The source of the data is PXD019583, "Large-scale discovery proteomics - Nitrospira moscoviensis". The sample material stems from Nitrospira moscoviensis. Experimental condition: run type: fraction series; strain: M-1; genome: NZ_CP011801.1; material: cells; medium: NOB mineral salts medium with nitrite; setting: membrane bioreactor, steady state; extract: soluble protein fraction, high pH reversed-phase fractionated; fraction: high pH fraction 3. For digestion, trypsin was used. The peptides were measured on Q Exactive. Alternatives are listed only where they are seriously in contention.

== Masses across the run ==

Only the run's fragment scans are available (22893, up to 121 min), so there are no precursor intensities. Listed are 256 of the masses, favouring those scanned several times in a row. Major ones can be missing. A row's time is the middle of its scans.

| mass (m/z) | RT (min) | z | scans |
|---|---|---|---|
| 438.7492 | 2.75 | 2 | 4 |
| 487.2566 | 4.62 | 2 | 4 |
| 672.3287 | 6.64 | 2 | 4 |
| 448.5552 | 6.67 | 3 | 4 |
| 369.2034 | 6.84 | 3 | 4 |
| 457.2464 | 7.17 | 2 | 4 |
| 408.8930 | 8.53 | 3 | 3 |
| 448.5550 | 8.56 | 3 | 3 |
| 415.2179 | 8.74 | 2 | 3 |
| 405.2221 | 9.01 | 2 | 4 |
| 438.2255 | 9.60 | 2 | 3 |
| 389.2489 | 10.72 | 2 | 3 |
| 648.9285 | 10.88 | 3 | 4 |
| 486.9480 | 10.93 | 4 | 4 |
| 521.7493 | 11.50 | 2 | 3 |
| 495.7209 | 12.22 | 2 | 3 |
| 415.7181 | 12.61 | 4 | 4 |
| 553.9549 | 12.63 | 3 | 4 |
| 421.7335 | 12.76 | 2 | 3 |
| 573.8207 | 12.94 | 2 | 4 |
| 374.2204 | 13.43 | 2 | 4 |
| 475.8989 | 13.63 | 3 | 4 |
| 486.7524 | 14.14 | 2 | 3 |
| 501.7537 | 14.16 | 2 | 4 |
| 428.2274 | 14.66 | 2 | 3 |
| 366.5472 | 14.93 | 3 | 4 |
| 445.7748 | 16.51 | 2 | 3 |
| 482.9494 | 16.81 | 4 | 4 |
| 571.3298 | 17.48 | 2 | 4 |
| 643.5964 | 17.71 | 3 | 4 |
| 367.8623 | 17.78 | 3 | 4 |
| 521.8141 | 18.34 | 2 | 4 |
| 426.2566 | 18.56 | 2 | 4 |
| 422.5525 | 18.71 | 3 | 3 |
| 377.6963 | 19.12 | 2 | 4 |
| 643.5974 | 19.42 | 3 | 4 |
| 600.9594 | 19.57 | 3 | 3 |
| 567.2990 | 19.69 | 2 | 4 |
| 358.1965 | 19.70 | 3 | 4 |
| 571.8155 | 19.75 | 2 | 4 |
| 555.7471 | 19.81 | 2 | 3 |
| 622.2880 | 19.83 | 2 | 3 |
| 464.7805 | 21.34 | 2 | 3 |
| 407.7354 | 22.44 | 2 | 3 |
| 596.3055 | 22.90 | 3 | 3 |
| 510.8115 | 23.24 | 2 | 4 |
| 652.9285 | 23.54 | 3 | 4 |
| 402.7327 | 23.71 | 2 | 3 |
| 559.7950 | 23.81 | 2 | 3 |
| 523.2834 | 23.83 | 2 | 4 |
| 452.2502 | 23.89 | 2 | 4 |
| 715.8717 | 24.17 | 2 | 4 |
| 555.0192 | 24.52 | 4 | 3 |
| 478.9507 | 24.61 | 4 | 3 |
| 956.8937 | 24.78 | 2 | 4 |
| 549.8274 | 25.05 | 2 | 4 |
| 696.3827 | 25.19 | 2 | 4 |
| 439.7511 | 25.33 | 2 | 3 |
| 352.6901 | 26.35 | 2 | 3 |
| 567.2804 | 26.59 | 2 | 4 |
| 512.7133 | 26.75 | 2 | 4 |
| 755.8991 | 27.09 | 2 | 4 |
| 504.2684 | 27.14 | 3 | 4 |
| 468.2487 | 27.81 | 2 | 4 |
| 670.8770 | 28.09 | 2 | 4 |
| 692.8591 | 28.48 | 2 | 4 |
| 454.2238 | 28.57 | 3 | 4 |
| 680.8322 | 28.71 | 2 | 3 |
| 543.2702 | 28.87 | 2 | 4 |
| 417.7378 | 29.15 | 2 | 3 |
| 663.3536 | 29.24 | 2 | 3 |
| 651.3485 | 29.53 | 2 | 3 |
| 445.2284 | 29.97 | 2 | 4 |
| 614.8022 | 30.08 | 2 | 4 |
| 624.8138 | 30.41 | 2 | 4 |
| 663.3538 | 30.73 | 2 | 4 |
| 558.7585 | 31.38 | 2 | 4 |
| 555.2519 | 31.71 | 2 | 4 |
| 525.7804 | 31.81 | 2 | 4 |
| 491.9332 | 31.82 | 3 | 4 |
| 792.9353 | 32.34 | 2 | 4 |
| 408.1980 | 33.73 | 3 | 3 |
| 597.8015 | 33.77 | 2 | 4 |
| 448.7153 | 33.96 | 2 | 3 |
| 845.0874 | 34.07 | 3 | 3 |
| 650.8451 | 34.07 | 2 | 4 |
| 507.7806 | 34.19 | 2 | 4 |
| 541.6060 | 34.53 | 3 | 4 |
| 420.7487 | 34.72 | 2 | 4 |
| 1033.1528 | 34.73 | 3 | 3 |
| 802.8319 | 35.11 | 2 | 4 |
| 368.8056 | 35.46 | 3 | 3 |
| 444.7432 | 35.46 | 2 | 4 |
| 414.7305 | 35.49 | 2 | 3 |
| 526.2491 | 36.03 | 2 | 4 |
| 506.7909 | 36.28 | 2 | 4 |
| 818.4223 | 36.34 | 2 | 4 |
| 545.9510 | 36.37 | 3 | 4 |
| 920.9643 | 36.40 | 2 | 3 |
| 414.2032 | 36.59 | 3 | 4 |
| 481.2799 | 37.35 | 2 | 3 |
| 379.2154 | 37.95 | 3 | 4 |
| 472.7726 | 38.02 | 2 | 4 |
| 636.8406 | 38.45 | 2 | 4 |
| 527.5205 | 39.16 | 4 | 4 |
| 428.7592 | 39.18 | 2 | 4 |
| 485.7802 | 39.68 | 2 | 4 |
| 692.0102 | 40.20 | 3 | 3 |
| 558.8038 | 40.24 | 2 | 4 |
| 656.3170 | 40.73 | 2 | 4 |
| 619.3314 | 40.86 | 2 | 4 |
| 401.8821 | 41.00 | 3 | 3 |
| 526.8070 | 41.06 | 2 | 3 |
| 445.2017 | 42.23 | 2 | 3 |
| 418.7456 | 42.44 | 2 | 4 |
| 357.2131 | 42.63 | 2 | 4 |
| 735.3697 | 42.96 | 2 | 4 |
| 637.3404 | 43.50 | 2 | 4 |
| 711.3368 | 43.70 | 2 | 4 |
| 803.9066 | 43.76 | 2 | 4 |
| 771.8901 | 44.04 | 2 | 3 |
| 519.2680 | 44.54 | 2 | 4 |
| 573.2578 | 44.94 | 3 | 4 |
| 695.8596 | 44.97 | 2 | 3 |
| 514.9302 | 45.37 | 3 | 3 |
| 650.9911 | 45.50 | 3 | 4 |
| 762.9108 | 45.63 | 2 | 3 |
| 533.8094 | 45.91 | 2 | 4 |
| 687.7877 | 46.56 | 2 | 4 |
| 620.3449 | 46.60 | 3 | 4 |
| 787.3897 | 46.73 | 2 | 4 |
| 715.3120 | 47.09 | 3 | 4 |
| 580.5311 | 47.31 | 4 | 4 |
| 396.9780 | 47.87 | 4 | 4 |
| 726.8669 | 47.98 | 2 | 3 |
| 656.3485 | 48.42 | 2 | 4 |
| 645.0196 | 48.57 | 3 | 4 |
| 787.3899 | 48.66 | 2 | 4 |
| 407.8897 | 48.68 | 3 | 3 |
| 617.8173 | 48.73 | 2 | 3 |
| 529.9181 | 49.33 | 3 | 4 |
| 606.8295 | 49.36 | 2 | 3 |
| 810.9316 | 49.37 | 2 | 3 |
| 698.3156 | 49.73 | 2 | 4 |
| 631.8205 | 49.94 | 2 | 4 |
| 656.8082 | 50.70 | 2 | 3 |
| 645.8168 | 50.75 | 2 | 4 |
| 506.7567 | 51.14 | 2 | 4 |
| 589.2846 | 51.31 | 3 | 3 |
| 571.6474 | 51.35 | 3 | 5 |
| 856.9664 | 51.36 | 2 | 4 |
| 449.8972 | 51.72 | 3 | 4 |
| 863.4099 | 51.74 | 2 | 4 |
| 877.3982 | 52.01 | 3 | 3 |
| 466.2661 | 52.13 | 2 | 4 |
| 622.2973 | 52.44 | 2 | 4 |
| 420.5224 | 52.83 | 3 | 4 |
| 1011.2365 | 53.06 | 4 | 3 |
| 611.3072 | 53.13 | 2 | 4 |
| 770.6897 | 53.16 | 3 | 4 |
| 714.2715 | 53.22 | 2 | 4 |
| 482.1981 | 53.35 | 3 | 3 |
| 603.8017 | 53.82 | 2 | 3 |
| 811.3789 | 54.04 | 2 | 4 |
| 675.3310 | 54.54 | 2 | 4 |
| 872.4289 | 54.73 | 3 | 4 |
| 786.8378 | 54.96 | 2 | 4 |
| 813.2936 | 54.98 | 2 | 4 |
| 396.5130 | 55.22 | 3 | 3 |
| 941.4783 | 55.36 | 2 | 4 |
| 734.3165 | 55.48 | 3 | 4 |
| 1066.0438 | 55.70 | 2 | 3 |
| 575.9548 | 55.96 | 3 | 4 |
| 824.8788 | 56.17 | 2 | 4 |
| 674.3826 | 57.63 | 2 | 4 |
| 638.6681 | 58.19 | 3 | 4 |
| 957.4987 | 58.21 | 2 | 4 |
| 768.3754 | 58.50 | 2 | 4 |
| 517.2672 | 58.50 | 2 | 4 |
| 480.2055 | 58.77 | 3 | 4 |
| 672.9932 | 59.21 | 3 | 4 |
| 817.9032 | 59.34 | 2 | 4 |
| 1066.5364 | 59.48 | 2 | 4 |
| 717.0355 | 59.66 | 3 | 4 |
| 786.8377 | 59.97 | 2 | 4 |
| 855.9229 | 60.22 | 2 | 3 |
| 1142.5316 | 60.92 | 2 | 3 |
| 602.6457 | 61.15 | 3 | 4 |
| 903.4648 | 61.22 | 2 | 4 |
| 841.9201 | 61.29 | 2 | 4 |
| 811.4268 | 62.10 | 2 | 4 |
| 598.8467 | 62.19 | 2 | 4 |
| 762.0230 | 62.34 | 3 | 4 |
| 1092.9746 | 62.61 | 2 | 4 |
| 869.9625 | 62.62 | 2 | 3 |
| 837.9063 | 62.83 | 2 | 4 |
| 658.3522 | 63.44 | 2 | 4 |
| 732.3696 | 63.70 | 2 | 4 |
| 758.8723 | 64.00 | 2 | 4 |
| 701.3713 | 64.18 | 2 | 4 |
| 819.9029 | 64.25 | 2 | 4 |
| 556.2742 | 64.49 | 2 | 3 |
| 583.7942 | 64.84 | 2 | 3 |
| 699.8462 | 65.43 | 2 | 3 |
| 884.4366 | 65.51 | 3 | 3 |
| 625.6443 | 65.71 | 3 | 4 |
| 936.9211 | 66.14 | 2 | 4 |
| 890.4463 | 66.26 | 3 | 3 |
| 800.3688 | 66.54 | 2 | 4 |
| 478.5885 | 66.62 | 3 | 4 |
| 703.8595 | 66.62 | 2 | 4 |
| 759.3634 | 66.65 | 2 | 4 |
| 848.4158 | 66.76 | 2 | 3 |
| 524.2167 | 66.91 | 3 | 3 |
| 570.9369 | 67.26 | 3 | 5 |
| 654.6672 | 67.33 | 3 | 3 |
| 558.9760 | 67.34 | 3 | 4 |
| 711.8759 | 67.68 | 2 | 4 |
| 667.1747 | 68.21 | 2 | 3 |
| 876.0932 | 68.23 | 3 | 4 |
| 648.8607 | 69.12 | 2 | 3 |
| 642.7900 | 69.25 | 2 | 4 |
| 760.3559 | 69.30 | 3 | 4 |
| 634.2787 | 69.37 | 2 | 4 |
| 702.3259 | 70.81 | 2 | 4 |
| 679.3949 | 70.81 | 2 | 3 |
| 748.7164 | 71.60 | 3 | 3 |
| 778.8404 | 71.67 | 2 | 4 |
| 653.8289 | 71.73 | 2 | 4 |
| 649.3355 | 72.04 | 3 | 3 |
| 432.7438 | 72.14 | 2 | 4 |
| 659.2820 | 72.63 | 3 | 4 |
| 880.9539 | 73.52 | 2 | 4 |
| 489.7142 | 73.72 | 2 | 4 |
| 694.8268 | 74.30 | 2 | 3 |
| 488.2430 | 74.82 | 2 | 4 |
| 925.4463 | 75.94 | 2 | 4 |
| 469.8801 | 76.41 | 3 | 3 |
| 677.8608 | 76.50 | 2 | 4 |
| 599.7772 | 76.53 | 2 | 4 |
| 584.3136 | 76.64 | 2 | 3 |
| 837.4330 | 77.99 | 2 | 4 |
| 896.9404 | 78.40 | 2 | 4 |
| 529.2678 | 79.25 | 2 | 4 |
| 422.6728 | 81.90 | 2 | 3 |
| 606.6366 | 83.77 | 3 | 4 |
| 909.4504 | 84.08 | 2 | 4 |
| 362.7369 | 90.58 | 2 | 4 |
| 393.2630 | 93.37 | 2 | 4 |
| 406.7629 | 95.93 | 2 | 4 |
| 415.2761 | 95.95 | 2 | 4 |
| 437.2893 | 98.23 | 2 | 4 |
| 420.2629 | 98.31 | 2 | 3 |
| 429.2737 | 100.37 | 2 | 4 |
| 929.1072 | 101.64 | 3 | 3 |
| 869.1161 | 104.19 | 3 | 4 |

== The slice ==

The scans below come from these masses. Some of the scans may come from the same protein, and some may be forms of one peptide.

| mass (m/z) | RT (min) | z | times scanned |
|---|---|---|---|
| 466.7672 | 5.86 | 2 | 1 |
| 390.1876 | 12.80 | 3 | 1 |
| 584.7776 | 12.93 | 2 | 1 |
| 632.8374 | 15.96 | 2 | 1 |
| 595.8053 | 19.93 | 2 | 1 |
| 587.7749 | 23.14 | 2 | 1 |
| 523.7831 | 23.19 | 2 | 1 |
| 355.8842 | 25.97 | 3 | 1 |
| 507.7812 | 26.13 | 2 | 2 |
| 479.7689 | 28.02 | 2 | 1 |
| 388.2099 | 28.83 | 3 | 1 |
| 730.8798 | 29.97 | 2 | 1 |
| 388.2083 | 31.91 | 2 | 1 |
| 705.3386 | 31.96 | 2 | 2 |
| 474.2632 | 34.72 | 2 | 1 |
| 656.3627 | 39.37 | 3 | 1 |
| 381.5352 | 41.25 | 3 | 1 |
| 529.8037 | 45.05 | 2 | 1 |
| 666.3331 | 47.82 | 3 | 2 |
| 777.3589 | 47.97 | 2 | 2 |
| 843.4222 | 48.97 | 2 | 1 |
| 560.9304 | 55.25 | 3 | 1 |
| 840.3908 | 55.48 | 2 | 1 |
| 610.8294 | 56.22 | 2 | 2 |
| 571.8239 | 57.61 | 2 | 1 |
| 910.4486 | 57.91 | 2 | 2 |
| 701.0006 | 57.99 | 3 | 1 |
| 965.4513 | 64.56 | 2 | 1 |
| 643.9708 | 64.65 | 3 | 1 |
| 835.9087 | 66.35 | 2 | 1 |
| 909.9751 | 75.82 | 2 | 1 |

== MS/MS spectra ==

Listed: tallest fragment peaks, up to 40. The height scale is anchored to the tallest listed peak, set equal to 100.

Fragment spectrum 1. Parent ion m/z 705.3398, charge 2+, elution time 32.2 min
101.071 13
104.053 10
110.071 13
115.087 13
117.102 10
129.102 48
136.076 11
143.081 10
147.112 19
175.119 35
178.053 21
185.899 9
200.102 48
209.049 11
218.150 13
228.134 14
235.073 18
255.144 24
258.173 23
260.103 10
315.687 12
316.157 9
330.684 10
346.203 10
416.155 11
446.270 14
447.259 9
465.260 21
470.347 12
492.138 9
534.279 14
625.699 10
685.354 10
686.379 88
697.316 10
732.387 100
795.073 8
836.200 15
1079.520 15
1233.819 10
Rank 1: AAGMSM[Oxidation]IPTSTGAAK, 95%
Fragment annotation:
m/z 147.112: y1
m/z 218.150: y2
m/z 346.203: y4
m/z 447.259: y5
m/z 534.279: y6
m/z 732.387: y8
m/z 1079.520: y11
m/z 143.081: b2
m/z 200.102: b3
m/z 129.102: y1-H2O
m/z 115.087: a2
m/z 260.103: internal AGM
m/z 104.053: immonium M

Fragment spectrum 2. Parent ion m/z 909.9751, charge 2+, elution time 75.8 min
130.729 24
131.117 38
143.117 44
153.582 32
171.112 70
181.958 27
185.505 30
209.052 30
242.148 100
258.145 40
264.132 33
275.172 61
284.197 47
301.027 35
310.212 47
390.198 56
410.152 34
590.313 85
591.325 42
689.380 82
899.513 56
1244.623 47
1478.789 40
Rank 1: GILQYSEEPIVSIDQK, 99%
Fragment annotation:
m/z 275.172: y2
m/z 390.198: y3
m/z 590.313: y5
m/z 689.380: y6
m/z 899.513: y8
m/z 1244.623: y11
m/z 171.112: b2
m/z 284.197: b3
m/z 258.145: y2-NH3
m/z 143.117: a2
m/z 242.148: internal LQ
m/z 310.212: internal PIV

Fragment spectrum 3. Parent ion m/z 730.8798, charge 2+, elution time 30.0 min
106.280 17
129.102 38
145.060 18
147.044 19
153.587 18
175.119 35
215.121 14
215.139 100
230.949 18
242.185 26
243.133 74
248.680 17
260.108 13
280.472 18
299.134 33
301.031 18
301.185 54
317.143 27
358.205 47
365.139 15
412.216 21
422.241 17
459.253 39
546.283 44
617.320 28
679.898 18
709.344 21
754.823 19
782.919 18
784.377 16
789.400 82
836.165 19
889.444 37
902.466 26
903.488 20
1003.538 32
Rank 1: IESGATITAASTGPGK, 99%
Fragment annotation:
m/z 301.185: y3
m/z 358.205: y4
m/z 459.253: y5
m/z 546.283: y6
m/z 617.320: y7
m/z 789.400: y9
m/z 1003.538: y11
m/z 243.133: b2
m/z 129.102: y1-H2O
m/z 215.139: a2
m/z 145.060: internal SG
m/z 317.143: internal SGAT

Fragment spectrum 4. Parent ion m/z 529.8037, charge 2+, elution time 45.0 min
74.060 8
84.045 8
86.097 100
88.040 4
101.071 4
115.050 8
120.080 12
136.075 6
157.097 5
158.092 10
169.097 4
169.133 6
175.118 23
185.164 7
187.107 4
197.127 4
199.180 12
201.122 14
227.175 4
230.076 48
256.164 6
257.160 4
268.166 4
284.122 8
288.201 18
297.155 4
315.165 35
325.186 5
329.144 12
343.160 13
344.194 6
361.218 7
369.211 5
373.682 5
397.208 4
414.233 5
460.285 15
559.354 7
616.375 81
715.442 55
Rank 1: GGDIVGVVSVR picked at isotope +1, 90%
Fragment annotation:
m/z 175.118: y1
m/z 361.218: y3
m/z 460.285: y4
m/z 559.354: y5
m/z 616.375: y6
m/z 715.442: y7
m/z 115.050: b2
m/z 230.076: b3
m/z 343.160: b4
m/z 158.092: y1-NH3
m/z 257.160: y2-NH3
m/z 344.194: y3-NH3
m/z 315.165: a4
m/z 157.097: internal VG
m/z 169.097: internal VS-H2O
m/z 187.107: internal VS
m/z 256.164: internal VGV
m/z 86.097: immonium L/I
m/z 88.040: immonium D

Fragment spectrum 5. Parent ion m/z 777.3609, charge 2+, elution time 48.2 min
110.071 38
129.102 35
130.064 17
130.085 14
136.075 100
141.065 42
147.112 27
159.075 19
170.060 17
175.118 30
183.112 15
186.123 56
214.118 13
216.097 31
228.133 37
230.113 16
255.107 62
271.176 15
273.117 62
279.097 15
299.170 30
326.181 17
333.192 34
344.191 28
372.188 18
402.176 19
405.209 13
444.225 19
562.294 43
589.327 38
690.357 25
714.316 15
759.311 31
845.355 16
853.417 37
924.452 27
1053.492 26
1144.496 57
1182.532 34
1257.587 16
Rank 1: GTNVEEAYQTQWK, 99%
Fragment annotation:
m/z 147.112: y1
m/z 333.192: y2
m/z 562.294: y4
m/z 690.357: y5
m/z 853.417: y6
m/z 924.452: y7
m/z 1053.492: y8
m/z 1182.532: y9
m/z 159.075: b2
m/z 273.117: b3
m/z 372.188: b4
m/z 129.102: y1-H2O
m/z 130.085: y1-NH3
m/z 444.225: y3-NH3
m/z 141.065: b2-H2O
m/z 255.107: b3-H2O
m/z 344.191: a4
m/z 186.123: internal NV-CO
m/z 214.118: internal NV
m/z 216.097: internal TN
m/z 230.113: internal QT
m/z 136.075: immonium Y

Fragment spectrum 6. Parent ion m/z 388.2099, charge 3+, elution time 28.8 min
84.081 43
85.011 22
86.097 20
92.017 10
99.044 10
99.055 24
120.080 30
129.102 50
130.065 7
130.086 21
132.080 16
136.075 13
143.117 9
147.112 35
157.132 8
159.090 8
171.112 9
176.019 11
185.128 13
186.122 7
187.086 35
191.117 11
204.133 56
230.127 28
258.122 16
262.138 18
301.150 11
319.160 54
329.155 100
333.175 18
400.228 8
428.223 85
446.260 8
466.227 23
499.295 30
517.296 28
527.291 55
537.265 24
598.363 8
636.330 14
Rank 1: KDALGLM[Oxidation]RDK, 25%; else LAIATDMGELK picked at isotope +1, 20%; else anything else, 55%
Different peptides fit this precursor.
Fragment annotation (first sequence):
m/z 147.112: y1
m/z 262.138: y2
m/z 598.363: b6
m/z 129.102: y1-H2O
m/z 130.086: y1-NH3
m/z 400.228: y3-H2O
m/z 84.081: immonium K-NH3
m/z 86.097: immonium L/I

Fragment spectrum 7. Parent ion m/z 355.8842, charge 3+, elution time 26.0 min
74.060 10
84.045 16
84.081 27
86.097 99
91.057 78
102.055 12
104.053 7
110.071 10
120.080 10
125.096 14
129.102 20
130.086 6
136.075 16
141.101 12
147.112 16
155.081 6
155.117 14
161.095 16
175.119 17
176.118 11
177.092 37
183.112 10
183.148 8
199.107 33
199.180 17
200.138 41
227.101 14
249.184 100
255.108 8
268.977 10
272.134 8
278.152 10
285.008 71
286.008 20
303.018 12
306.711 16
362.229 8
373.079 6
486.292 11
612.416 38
Rank 1: NIPEPLVKR, 85%; else anything else, 15%
Fragment annotation:
m/z 175.119: y1
m/z 612.416: y5
m/z 306.711: y5²⁺
m/z 362.229: y6-H2O²⁺
m/z 200.138: a2
m/z 84.045: immonium E-H2O
m/z 84.081: immonium K-NH3
m/z 86.097: immonium L/I
m/z 102.055: immonium E

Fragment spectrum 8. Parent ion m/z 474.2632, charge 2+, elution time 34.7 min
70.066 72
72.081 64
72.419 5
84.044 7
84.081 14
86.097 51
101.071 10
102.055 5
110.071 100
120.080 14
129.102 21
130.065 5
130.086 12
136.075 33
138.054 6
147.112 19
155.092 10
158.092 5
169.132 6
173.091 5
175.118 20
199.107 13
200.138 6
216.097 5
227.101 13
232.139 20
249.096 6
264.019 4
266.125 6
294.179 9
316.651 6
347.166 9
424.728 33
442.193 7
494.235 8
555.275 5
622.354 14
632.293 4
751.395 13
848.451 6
Rank 1: VPESQLFK, 99%
Fragment annotation:
m/z 147.112: y1
m/z 294.179: y2
m/z 622.354: y5
m/z 751.395: y6
m/z 848.451: y7
m/z 424.728: y7²⁺
m/z 129.102: y1-H2O
m/z 130.086: y1-NH3
m/z 169.132: a2
m/z 199.107: internal PE-CO
m/z 216.097: internal SQ
m/z 227.101: internal PE
m/z 442.193: internal PESQ
m/z 555.275: internal PESQL
m/z 70.066: immonium P
m/z 72.081: immonium V
m/z 84.044: immonium E-H2O
m/z 84.081: immonium K-NH3
m/z 86.097: immonium L/I
m/z 101.071: immonium Q
m/z 102.055: immonium E
m/z 120.080: immonium F

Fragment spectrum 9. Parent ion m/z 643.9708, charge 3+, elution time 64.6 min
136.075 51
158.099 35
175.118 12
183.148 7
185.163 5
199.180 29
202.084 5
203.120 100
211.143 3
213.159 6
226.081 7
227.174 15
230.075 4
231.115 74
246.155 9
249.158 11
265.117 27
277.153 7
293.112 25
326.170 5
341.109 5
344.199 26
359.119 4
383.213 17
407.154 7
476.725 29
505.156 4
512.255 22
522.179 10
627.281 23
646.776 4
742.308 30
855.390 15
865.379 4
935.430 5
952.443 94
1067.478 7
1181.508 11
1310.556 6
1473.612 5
Rank 1: MVLIYENDPLDDEHAR, 99%
Fragment annotation:
m/z 175.118: y1
m/z 246.155: y2
m/z 383.213: y3
m/z 512.255: y4
m/z 627.281: y5
m/z 742.308: y6
m/z 855.390: y7
m/z 952.443: y8
m/z 476.725: y8²⁺
m/z 1067.478: y9
m/z 1181.508: y10
m/z 1310.556: y11
m/z 1473.612: y12
m/z 231.115: b2
m/z 344.199: b3
m/z 646.776: y11-H2O²⁺
m/z 203.120: a2
m/z 183.148: internal PL-CO
m/z 185.163: internal VL-CO
m/z 199.180: internal LI-CO
m/z 211.143: internal PL
m/z 213.159: internal VL
m/z 227.174: internal LI
m/z 230.075: internal ND
m/z 249.158: internal IY-CO
m/z 265.117: internal YE-CO
m/z 277.153: internal IY
m/z 293.112: internal YE
m/z 326.170: internal DPL
m/z 341.109: internal END-H2O
m/z 359.119: internal END
m/z 407.154: internal YEN
m/z 522.179: internal YEND
m/z 136.075: immonium Y

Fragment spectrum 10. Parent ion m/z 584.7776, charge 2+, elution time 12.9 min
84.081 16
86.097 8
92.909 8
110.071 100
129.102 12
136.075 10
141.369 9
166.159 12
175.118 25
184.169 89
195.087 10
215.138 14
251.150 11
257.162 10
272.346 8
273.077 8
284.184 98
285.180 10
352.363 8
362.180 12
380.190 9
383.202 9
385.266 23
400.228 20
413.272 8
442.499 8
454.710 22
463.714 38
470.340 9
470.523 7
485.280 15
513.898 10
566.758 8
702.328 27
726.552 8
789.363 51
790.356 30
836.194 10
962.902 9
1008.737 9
Rank 1: ELHSGNMPGAR, 99%
Fragment annotation:
m/z 175.118: y1
m/z 400.228: y4
m/z 702.328: y7
m/z 789.363: y8
m/z 463.714: y9²⁺
m/z 380.190: b3
m/z 383.202: y4-NH3
m/z 454.710: y9-H2O²⁺
m/z 362.180: b3-H2O
m/z 215.138: a2
m/z 251.150: internal LH
m/z 86.097: immonium L/I
m/z 110.071: immonium H

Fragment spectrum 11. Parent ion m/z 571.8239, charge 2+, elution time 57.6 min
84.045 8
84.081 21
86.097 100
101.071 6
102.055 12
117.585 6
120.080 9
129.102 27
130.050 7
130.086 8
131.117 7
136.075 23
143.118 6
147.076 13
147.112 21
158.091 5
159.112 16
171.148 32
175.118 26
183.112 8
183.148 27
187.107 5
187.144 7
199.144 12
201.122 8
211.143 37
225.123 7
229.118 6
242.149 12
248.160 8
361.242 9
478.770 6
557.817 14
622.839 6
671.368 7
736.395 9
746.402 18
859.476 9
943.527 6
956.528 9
Rank 1: SVPLTDEILR, 90%
Fragment annotation:
m/z 175.118: y1
m/z 746.402: y6
m/z 859.476: y7
m/z 956.528: y8
m/z 478.770: y8²⁺
m/z 187.107: b2
m/z 158.091: y1-NH3
m/z 159.112: a2
m/z 84.045: immonium E-H2O
m/z 86.097: immonium L/I
m/z 102.055: immonium E

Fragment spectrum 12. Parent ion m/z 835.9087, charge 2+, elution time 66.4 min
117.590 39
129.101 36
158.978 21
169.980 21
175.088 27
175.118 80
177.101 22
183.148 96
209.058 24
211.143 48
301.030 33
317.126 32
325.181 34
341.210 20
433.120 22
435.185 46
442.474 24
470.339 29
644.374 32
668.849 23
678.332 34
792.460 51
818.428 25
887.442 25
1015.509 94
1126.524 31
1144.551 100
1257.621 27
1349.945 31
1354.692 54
Rank 1: MANPIEGAQDIVQER, 99%
Fragment annotation:
m/z 175.118: y1
m/z 644.374: y5
m/z 887.442: y7
m/z 1015.509: y9
m/z 1144.551: y10
m/z 1257.621: y11
m/z 1354.692: y12
m/z 317.126: b3
m/z 1126.524: y10-H2O
m/z 668.849: y12-H2O²⁺
m/z 175.088: a2
m/z 183.148: internal PI-CO
m/z 211.143: internal PI

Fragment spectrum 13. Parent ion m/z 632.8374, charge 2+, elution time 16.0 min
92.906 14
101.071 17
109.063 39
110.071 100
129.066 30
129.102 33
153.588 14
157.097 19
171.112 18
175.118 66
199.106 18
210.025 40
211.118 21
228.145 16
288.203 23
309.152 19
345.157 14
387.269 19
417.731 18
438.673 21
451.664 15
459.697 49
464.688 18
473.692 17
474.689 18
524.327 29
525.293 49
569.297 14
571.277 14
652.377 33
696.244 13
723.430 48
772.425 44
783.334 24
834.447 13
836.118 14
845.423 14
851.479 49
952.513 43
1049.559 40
Rank 1: GASPTQAQHVIR, 99%
Fragment annotation:
m/z 175.118: y1
m/z 288.203: y2
m/z 387.269: y3
m/z 524.327: y4
m/z 652.377: y5
m/z 723.430: y6
m/z 851.479: y7
m/z 952.513: y8
m/z 1049.559: y9
m/z 525.293: y9²⁺
m/z 129.066: b2
m/z 834.447: y7-NH3
m/z 417.731: y7-NH3²⁺
m/z 101.071: a2
m/z 171.112: internal PT-CO
m/z 199.106: internal PT
m/z 110.071: immonium H

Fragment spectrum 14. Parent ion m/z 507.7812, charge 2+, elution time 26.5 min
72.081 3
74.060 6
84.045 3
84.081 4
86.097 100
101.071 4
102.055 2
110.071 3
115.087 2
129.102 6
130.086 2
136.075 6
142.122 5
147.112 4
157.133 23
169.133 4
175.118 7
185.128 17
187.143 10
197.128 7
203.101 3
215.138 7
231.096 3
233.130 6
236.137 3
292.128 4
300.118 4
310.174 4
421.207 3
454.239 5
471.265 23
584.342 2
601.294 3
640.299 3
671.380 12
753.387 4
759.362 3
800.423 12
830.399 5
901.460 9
Rank 1: ITESLPAQR, 99%
Fragment annotation:
m/z 175.118: y1
m/z 471.265: y4
m/z 236.137: y4²⁺
m/z 671.380: y6
m/z 800.423: y7
m/z 215.138: b2
m/z 454.239: y4-NH3
m/z 197.128: b2-H2O
m/z 187.143: a2
m/z 203.101: internal TE-CO
m/z 231.096: internal TE
m/z 74.060: immonium T
m/z 84.045: immonium E-H2O
m/z 86.097: immonium L/I
m/z 101.071: immonium Q
m/z 102.055: immonium E

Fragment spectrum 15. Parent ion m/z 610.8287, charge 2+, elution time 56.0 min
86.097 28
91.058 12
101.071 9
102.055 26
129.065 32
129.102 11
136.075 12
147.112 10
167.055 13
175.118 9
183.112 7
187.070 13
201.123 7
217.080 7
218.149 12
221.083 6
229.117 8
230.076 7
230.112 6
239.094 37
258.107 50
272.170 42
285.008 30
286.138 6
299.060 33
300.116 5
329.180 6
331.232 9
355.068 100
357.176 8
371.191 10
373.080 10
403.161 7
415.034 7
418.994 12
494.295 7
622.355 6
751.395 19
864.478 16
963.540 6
Rank 1: AGEVIEQYLAK, 99%
Fragment annotation:
m/z 147.112: y1
m/z 218.149: y2
m/z 331.232: y3
m/z 494.295: y4
m/z 622.355: y5
m/z 751.395: y6
m/z 864.478: y7
m/z 963.540: y8
m/z 129.065: b2
m/z 258.107: b3
m/z 357.176: b4
m/z 129.102: y1-H2O
m/z 201.123: y2-NH3
m/z 101.071: a2
m/z 230.112: a3
m/z 329.180: a4
m/z 286.138: internal GEV
m/z 371.191: internal IEQ
m/z 86.097: immonium L/I
m/z 102.055: immonium E
m/z 136.075: immonium Y

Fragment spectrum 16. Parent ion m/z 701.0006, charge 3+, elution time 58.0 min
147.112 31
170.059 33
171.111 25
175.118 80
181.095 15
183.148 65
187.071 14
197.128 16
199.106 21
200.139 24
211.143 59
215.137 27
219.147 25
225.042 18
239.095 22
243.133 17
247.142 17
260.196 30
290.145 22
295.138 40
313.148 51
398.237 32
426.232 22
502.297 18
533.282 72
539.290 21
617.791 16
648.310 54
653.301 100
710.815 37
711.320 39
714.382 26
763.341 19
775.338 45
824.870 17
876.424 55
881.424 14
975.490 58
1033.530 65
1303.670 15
Rank 1: IEPLVEN[Deamidated]AAPFC[Carbamidomethyl]SRPEDR, 99%
Fragment annotation:
m/z 175.118: y1
m/z 290.145: y2
m/z 653.301: y11²⁺
m/z 710.815: y12²⁺
m/z 775.338: y13²⁺
m/z 824.870: y14²⁺
m/z 243.133: b2
m/z 215.137: a2
m/z 711.320: y12²⁺ M+1

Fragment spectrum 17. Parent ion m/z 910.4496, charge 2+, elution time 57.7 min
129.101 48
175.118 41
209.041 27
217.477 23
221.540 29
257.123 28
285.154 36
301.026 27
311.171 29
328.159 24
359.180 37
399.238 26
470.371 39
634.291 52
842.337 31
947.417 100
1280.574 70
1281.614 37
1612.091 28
Rank 1: unidentified

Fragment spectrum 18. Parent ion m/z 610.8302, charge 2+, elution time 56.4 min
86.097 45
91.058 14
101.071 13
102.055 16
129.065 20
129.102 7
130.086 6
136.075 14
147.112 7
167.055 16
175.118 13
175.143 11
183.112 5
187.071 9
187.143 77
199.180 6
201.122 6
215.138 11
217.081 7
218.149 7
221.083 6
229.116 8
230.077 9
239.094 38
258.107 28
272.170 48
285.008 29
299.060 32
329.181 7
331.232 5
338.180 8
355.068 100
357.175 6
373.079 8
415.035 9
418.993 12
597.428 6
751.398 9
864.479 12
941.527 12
The same precursor as scan 15 and at about the same time. Recurring here: that scan's b2, b3, b4, y1, y2, y3, y6 and y7.
Rank 1: AGEVIEQYLAK, 99%
Fragment annotation:
m/z 147.112: y1
m/z 218.149: y2
m/z 331.232: y3
m/z 751.398: y6
m/z 864.479: y7
m/z 129.065: b2
m/z 258.107: b3
m/z 357.175: b4
m/z 129.102: y1-H2O
m/z 130.086: y1-NH3
m/z 201.122: y2-NH3
m/z 101.071: a2
m/z 329.181: a4
m/z 86.097: immonium L/I
m/z 102.055: immonium E
m/z 136.075: immonium Y

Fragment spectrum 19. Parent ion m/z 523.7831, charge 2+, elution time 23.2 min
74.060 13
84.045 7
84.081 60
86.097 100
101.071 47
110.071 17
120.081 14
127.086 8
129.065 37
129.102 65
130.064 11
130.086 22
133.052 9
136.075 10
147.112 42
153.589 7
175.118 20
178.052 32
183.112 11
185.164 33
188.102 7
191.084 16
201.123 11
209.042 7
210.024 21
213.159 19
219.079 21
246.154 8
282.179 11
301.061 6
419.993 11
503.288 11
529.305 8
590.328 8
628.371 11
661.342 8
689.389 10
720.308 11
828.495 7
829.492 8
Rank 1: M[Oxidation]ATVVSPVAR, 90%
Fragment annotation:
m/z 175.118: y1
m/z 246.154: y2
m/z 529.305: y5
m/z 628.371: y6
m/z 828.495: y8
m/z 219.079: b2
m/z 191.084: a2
m/z 74.060: immonium T

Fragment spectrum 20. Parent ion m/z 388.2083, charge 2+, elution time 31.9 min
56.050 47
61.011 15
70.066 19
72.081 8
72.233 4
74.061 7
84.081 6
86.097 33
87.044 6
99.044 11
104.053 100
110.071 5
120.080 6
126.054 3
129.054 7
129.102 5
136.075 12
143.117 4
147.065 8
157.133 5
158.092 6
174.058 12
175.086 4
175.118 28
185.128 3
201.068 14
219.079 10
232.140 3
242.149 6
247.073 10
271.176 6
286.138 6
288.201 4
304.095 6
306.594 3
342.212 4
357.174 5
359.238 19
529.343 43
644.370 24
Rank 1: MDGLAIR, 99%
Fragment annotation:
m/z 175.118: y1
m/z 288.201: y2
m/z 359.238: y3
m/z 529.343: y5
m/z 644.370: y6
m/z 247.073: b2
m/z 304.095: b3
m/z 158.092: y1-NH3
m/z 271.176: y2-NH3
m/z 342.212: y3-NH3
m/z 219.079: a2
m/z 157.133: internal LA-CO
m/z 185.128: internal LA
m/z 242.149: internal GLA
m/z 286.138: internal DGL
m/z 357.174: internal DGLA
m/z 86.097: immonium L/I
m/z 104.053: immonium M

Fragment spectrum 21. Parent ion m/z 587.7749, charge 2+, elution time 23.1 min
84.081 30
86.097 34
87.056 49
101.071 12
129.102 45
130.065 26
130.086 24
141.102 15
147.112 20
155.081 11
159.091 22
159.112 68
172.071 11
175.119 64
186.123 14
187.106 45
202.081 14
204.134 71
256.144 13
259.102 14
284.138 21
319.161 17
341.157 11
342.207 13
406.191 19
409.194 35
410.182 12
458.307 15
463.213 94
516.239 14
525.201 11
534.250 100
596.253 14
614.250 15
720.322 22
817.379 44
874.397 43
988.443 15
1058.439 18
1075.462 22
Rank 1: VSNGPWAGSDGK, 99%
Fragment annotation:
m/z 147.112: y1
m/z 204.134: y2
m/z 319.161: y3
m/z 406.191: y4
m/z 463.213: y5
m/z 534.250: y6
m/z 720.322: y7
m/z 817.379: y8
m/z 409.194: y8²⁺
m/z 874.397: y9
m/z 988.443: y10
m/z 1075.462: y11
m/z 187.106: b2
m/z 129.102: y1-H2O
m/z 130.086: y1-NH3
m/z 186.123: y2-H2O
m/z 516.239: y6-H2O
m/z 1058.439: y11-NH3
m/z 159.112: a2
m/z 155.081: internal GP
m/z 172.071: internal NG
m/z 202.081: internal SN
m/z 256.144: internal PW-CO
m/z 259.102: internal SNG
m/z 284.138: internal PW
m/z 341.157: internal GPW
m/z 614.250: internal PWAGSD
m/z 84.081: immonium K-NH3
m/z 87.056: immonium N
m/z 159.091: immonium W

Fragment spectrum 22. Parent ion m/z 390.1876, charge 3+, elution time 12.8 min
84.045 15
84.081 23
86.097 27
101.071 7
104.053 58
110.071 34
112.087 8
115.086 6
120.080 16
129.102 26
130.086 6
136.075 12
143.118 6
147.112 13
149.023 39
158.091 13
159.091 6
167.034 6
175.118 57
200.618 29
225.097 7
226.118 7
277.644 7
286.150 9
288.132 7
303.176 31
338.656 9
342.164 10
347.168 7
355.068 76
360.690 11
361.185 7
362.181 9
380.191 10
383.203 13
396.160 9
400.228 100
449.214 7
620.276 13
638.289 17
The same neutral mass as scan 10, at another charge and at about the same time. Shared peaks include scan 10's b3, y1 and y4.
Rank 1: ELHSGNMPGAR, 99%
Fragment annotation:
m/z 175.118: y1
m/z 303.176: y3
m/z 400.228: y4
m/z 200.618: y4²⁺
m/z 380.191: b3
m/z 638.289: b6
m/z 158.091: y1-NH3
m/z 286.150: y3-NH3
m/z 383.203: y4-NH3
m/z 362.181: b3-H2O
m/z 449.214: b4-H2O
m/z 620.276: b6-H2O
m/z 225.097: internal HS
m/z 226.118: internal PGA
m/z 396.160: internal HSGN
m/z 84.045: immonium E-H2O
m/z 86.097: immonium L/I
m/z 104.053: immonium M
m/z 110.071: immonium H
m/z 112.087: immonium R-NH3

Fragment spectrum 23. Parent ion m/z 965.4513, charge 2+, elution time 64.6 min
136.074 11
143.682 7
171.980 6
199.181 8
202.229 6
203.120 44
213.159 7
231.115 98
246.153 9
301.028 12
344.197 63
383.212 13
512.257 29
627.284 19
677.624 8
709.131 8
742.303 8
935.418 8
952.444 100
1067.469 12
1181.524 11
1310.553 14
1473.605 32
The same neutral mass as scan 9, in a different charge state and at about the same time. Shared peaks include that scan's y4, y5, y6, y8, y9, y10, y11 and y12.
Rank 1: MVLIYENDPLDDEHAR, 99%
Fragment annotation:
m/z 246.153: y2
m/z 383.212: y3
m/z 512.257: y4
m/z 627.284: y5
m/z 742.303: y6
m/z 952.444: y8
m/z 1067.469: y9
m/z 1181.524: y10
m/z 1310.553: y11
m/z 1473.605: y12
m/z 231.115: b2
m/z 344.197: b3
m/z 935.418: y8-NH3
m/z 203.120: a2
m/z 213.159: internal VL
m/z 136.074: immonium Y

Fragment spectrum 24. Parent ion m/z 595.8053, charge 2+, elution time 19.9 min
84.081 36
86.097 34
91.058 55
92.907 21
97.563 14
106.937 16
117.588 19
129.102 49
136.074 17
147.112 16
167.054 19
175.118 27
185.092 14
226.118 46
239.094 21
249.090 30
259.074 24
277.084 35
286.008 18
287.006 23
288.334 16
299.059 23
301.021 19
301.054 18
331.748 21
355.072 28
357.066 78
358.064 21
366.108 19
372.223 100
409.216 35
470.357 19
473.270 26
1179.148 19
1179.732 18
Rank 1: M[Oxidation]ETQVLTPQK, 90%
Fragment annotation:
m/z 147.112: y1
m/z 372.223: y3
m/z 473.270: y4
m/z 277.084: b2
m/z 129.102: y1-H2O
m/z 259.074: b2-H2O
m/z 249.090: a2
m/z 84.081: immonium K-NH3
m/z 86.097: immonium L/I

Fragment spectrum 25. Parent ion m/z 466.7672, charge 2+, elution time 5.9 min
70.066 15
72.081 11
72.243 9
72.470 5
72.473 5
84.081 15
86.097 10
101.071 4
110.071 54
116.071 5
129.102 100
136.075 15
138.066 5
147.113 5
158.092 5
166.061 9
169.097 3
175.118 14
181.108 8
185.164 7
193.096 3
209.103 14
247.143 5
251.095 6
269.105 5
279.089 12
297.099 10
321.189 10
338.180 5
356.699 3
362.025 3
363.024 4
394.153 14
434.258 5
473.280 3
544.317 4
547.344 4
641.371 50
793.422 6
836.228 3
Rank 1: YKPAQAVR, 80%; else anything else, 20%
Fragment annotation:
m/z 175.118: y1
m/z 473.280: y4
m/z 544.317: y5
m/z 641.371: y6
m/z 321.189: y6²⁺
m/z 158.092: y1-NH3
m/z 70.066: immonium P
m/z 72.081: immonium V
m/z 84.081: immonium K-NH3
m/z 101.071: immonium Q
m/z 136.075: immonium Y

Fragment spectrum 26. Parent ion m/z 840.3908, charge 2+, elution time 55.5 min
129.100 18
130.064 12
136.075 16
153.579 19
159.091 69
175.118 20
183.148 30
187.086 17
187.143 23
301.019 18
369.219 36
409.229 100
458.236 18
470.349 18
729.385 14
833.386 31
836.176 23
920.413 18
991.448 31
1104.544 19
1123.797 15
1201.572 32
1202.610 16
Rank 1: EYWPIASPPDDPHR, 99%
Fragment annotation:
m/z 175.118: y1
m/z 409.229: y3
m/z 833.386: y7
m/z 920.413: y8
m/z 991.448: y9
m/z 1104.544: y10
m/z 1201.572: y11
m/z 136.075: immonium Y
m/z 159.091: immonium W

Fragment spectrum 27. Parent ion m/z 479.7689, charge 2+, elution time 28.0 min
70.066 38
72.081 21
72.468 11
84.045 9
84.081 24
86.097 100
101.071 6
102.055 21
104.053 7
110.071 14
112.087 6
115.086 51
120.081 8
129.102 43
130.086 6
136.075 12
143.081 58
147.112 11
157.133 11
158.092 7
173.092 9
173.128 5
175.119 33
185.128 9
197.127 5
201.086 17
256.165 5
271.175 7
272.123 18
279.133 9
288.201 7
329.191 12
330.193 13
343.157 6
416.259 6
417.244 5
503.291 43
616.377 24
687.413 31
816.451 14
Rank 1: AAEALSQLR, 99%
Fragment annotation:
m/z 175.119: y1
m/z 288.201: y2
m/z 416.259: y3
m/z 503.291: y4
m/z 616.377: y5
m/z 687.413: y6
m/z 816.451: y7
m/z 143.081: b2
m/z 272.123: b3
m/z 343.157: b4
m/z 158.092: y1-NH3
m/z 271.175: y2-NH3
m/z 115.086: a2
m/z 157.133: internal AL-CO
m/z 173.092: internal AE-CO
m/z 185.128: internal AL
m/z 201.086: internal AE
m/z 84.045: immonium E-H2O
m/z 86.097: immonium L/I
m/z 101.071: immonium Q
m/z 102.055: immonium E
m/z 112.087: immonium R-NH3

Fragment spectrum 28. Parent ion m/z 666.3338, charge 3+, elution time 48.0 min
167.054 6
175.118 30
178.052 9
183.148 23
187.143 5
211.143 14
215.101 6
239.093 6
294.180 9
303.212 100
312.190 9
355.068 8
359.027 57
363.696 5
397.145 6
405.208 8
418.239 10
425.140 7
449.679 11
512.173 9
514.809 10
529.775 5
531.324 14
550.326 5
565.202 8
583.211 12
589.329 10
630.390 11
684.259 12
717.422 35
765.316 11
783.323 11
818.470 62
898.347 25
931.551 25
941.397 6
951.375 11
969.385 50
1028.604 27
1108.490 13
Rank 1: GDDHSATVDAPLTSVIDKR, 99%
Fragment annotation:
m/z 175.118: y1
m/z 303.212: y2
m/z 418.239: y3
m/z 531.324: y4
m/z 630.390: y5
m/z 717.422: y6
m/z 818.470: y7
m/z 931.551: y8
m/z 1028.604: y9
m/z 514.809: y9²⁺
m/z 550.326: y10²⁺
m/z 425.140: b4
m/z 512.173: b5
m/z 583.211: b6
m/z 684.259: b7
m/z 783.323: b8
m/z 898.347: b9
m/z 449.679: b9²⁺
m/z 969.385: b10
m/z 565.202: b6-H2O
m/z 765.316: b8-H2O
m/z 951.375: b10-H2O
m/z 397.145: a4
m/z 941.397: a10
m/z 183.148: internal PL-CO
m/z 211.143: internal PL
m/z 215.101: internal VD
m/z 294.180: internal PLT-H2O
m/z 312.190: internal PLT

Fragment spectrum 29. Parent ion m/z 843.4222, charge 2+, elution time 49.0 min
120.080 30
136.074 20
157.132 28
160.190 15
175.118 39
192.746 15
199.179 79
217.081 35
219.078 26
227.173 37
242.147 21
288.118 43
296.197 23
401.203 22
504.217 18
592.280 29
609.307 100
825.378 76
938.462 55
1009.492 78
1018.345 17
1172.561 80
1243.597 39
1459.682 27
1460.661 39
Rank 1: LLSEAYALSEPAHER, 99%
Fragment annotation:
m/z 175.118: y1
m/z 609.307: y5
m/z 825.378: y7
m/z 938.462: y8
m/z 1009.492: y9
m/z 1172.561: y10
m/z 1243.597: y11
m/z 1459.682: y13
m/z 227.173: b2
m/z 592.280: y5-NH3
m/z 296.197: b3-H2O
m/z 199.179: a2
m/z 217.081: internal SE
m/z 288.118: internal SEA
m/z 401.203: internal LSEA
m/z 136.074: immonium Y

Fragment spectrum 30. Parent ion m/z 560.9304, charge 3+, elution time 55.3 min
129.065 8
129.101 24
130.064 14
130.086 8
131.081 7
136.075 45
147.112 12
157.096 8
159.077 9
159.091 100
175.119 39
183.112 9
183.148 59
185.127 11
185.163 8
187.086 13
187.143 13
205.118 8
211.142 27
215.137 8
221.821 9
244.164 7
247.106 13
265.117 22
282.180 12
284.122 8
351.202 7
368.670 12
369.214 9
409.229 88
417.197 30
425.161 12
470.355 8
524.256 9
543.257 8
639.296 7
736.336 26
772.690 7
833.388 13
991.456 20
Rank 1: EYWPIASPPDDPHR picked at isotope +1, 99%
Fragment annotation:
m/z 175.119: y1
m/z 409.229: y3
m/z 205.118: y3²⁺
m/z 524.256: y4
m/z 736.336: y6
m/z 368.670: y6²⁺
m/z 833.388: y7
m/z 417.197: y7²⁺
m/z 991.456: y9
m/z 265.117: a2
m/z 131.081: internal AS-CO
m/z 159.077: internal AS
m/z 183.148: internal PI-CO
m/z 185.127: internal IA
m/z 211.142: internal PI
m/z 282.180: internal PIA
m/z 369.214: internal PIAS
m/z 136.075: immonium Y
m/z 159.091: immonium W

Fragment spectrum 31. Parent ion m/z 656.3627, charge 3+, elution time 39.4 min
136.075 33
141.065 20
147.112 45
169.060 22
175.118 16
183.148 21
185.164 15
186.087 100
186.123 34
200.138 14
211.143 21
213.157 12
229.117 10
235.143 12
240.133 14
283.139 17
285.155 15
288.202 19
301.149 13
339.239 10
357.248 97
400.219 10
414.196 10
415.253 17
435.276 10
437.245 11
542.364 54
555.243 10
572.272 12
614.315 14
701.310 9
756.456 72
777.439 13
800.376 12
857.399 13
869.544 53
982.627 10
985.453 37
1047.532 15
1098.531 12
Rank 1: ANVEAKEDQILVDGKPIK, 99%
Fragment annotation:
m/z 147.112: y1
m/z 357.248: y3
m/z 542.364: y5
m/z 756.456: y7
m/z 869.544: y8
m/z 435.276: y8²⁺
m/z 982.627: y9
m/z 777.439: y14²⁺
m/z 186.087: b2
m/z 285.155: b3
m/z 414.196: b4
m/z 857.399: b8
m/z 985.453: b9
m/z 1098.531: b10
m/z 339.239: y3-H2O
m/z 169.060: b2-NH3
m/z 183.148: internal PI-CO
m/z 185.164: internal LV-CO
m/z 186.123: internal GK
m/z 200.138: internal AK
m/z 211.143: internal PI
m/z 213.157: internal LV
m/z 229.117: internal VE
m/z 301.149: internal DGK
m/z 400.219: internal VDGK

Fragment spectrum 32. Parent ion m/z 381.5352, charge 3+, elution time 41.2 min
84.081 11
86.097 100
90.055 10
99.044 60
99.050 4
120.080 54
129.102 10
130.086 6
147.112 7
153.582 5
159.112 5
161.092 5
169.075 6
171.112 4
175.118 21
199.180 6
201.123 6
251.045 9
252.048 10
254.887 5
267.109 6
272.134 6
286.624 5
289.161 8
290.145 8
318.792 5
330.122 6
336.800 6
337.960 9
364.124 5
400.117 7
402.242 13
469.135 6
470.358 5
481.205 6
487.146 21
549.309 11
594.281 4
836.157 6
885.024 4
Rank 1: EHDVLFLNR, 99%
Fragment annotation:
m/z 175.118: y1
m/z 289.161: y2
m/z 402.242: y3
m/z 549.309: y4
m/z 267.109: b2
m/z 481.205: b4
m/z 594.281: b5
m/z 272.134: y2-NH3
m/z 364.124: b3-H2O
m/z 86.097: immonium L/I
m/z 120.080: immonium F

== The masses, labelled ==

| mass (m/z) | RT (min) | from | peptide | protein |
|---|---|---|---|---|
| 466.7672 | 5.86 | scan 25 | YKPAQAVR (uncertain) | recX, if the peptide is right |
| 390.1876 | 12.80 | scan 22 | ELHSGNMPGAR | cobD |
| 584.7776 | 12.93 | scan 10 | ELHSGNMPGAR | cobD |
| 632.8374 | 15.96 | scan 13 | GASPTQAQHVIR | recX |
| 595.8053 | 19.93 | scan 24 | M[Oxidation]ETQVLTPQK | DUF262 domain-containing protein (A0A0K2GFJ8) |
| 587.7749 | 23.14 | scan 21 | VSNGPWAGSDGK | DUF262 domain-containing protein (A0A0K2GFJ8) |
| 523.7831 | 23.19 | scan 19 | M[Oxidation]ATVVSPVAR | Phosphodiesterase/alkaline phosphatase D (A0A0K2G8U6) |
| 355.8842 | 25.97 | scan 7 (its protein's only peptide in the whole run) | NIPEPLVKR | Antitoxin FitA-like ribbon-helix-helix domain-containing protein (A0A0K2GJU7) (rests on one peptide) |
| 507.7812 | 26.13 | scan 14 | ITESLPAQR | Chemotaxis methyl-accepting receptor HlyB-like 4HB MCP domain-containing protein (A0A0K2GJ58) |
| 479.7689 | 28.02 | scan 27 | AAEALSQLR | Uncharacterized protein (A0A0K2G8E1) |
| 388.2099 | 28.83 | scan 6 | KDALGLM[Oxidation]RDK (only a guess) | Lipoprotein (A0A0K2G6N3), if the peptide is right |
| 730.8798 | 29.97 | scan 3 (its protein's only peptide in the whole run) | IESGATITAASTGPGK | Filamentous haemagglutinin FhaB/tRNA nuclease CdiA-like TPS domain-containing protein (A0A0K2GEA8) (rests on one peptide) |
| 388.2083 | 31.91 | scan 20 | MDGLAIR | gapA |
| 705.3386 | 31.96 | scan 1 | AAGMSM[Oxidation]IPTSTGAAK | gapA |
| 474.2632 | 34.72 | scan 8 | VPESQLFK | DUF262 domain-containing protein (A0A0K2GFJ8) |
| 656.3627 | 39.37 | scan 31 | ANVEAKEDQILVDGKPIK | gapA |
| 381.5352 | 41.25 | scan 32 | EHDVLFLNR | DUF262 domain-containing protein (A0A0K2GFJ8) |
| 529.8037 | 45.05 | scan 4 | GGDIVGVVSVR picked at isotope +1 | CBS domain-containing protein (A0A0K2GB32) |
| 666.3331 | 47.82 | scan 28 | GDDHSATVDAPLTSVIDKR | gapA |
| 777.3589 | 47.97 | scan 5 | GTNVEEAYQTQWK | DUF262 domain-containing protein (A0A0K2GFJ8) |
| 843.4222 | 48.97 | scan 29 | LLSEAYALSEPAHER | Uncharacterized protein (A0A0K2G8E1) |
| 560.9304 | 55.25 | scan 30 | EYWPIASPPDDPHR picked at isotope +1 | Phosphodiesterase/alkaline phosphatase D (A0A0K2G8U6) |
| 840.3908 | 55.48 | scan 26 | EYWPIASPPDDPHR | Phosphodiesterase/alkaline phosphatase D (A0A0K2G8U6) |
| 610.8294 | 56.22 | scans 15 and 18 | AGEVIEQYLAK | DUF262 domain-containing protein (A0A0K2GFJ8) |
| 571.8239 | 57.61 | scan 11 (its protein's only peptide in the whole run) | SVPLTDEILR | Sulfite oxidase (A0A0K2GBU6) (rests on one peptide) |
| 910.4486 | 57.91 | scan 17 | unknown | - |
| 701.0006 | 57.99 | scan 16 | IEPLVEN[Deamidated]AAPFC[Carbamidomethyl]SRPEDR | DUF262 domain-containing protein (A0A0K2GFJ8) |
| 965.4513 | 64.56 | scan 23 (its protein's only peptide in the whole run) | MVLIYENDPLDDEHAR | Uncharacterized protein (A0A0K2GCY4) (rests on one peptide) |
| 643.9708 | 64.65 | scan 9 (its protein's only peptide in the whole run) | MVLIYENDPLDDEHAR | Uncharacterized protein (A0A0K2GCY4) (rests on one peptide) |
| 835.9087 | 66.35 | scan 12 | MANPIEGAQDIVQER | Lipoprotein (A0A0K2G6N3) |
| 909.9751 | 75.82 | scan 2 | GILQYSEEPIVSIDQK | gapA |

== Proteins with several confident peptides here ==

- Scans 1, 2, 20, 28 and 31: 5 peptides of Glyceraldehyde-3-phosphate dehydrogenase (gapA, A0A0K2G8Y1). These scans cover residues 56-73, 200-214, 227-233 and 271-305 of its 337 residues.
- Scans 5, 8, 15, 16, 18, 21, 24 and 32: 7 peptides of DUF262 domain-containing protein (NITMOv2_3340, A0A0K2GFJ8). These scans cover residues 1-10, 115-132, 250-262, 381-388, 429-439, 549-560 and 566-574 of its 731 residues.
- Scans 19, 26 and 30: 2 peptides of Phosphodiesterase/alkaline phosphatase D (NITMOv2_0926, A0A0K2G8U6). These scans cover residues 86-95 and 279-292 of its 491 residues.
- Scans 27 and 29: 2 peptides of Uncharacterized protein (NITMOv2_0793, A0A0K2G8E1). These scans cover residues 254-262 and 322-336 of its 414 residues.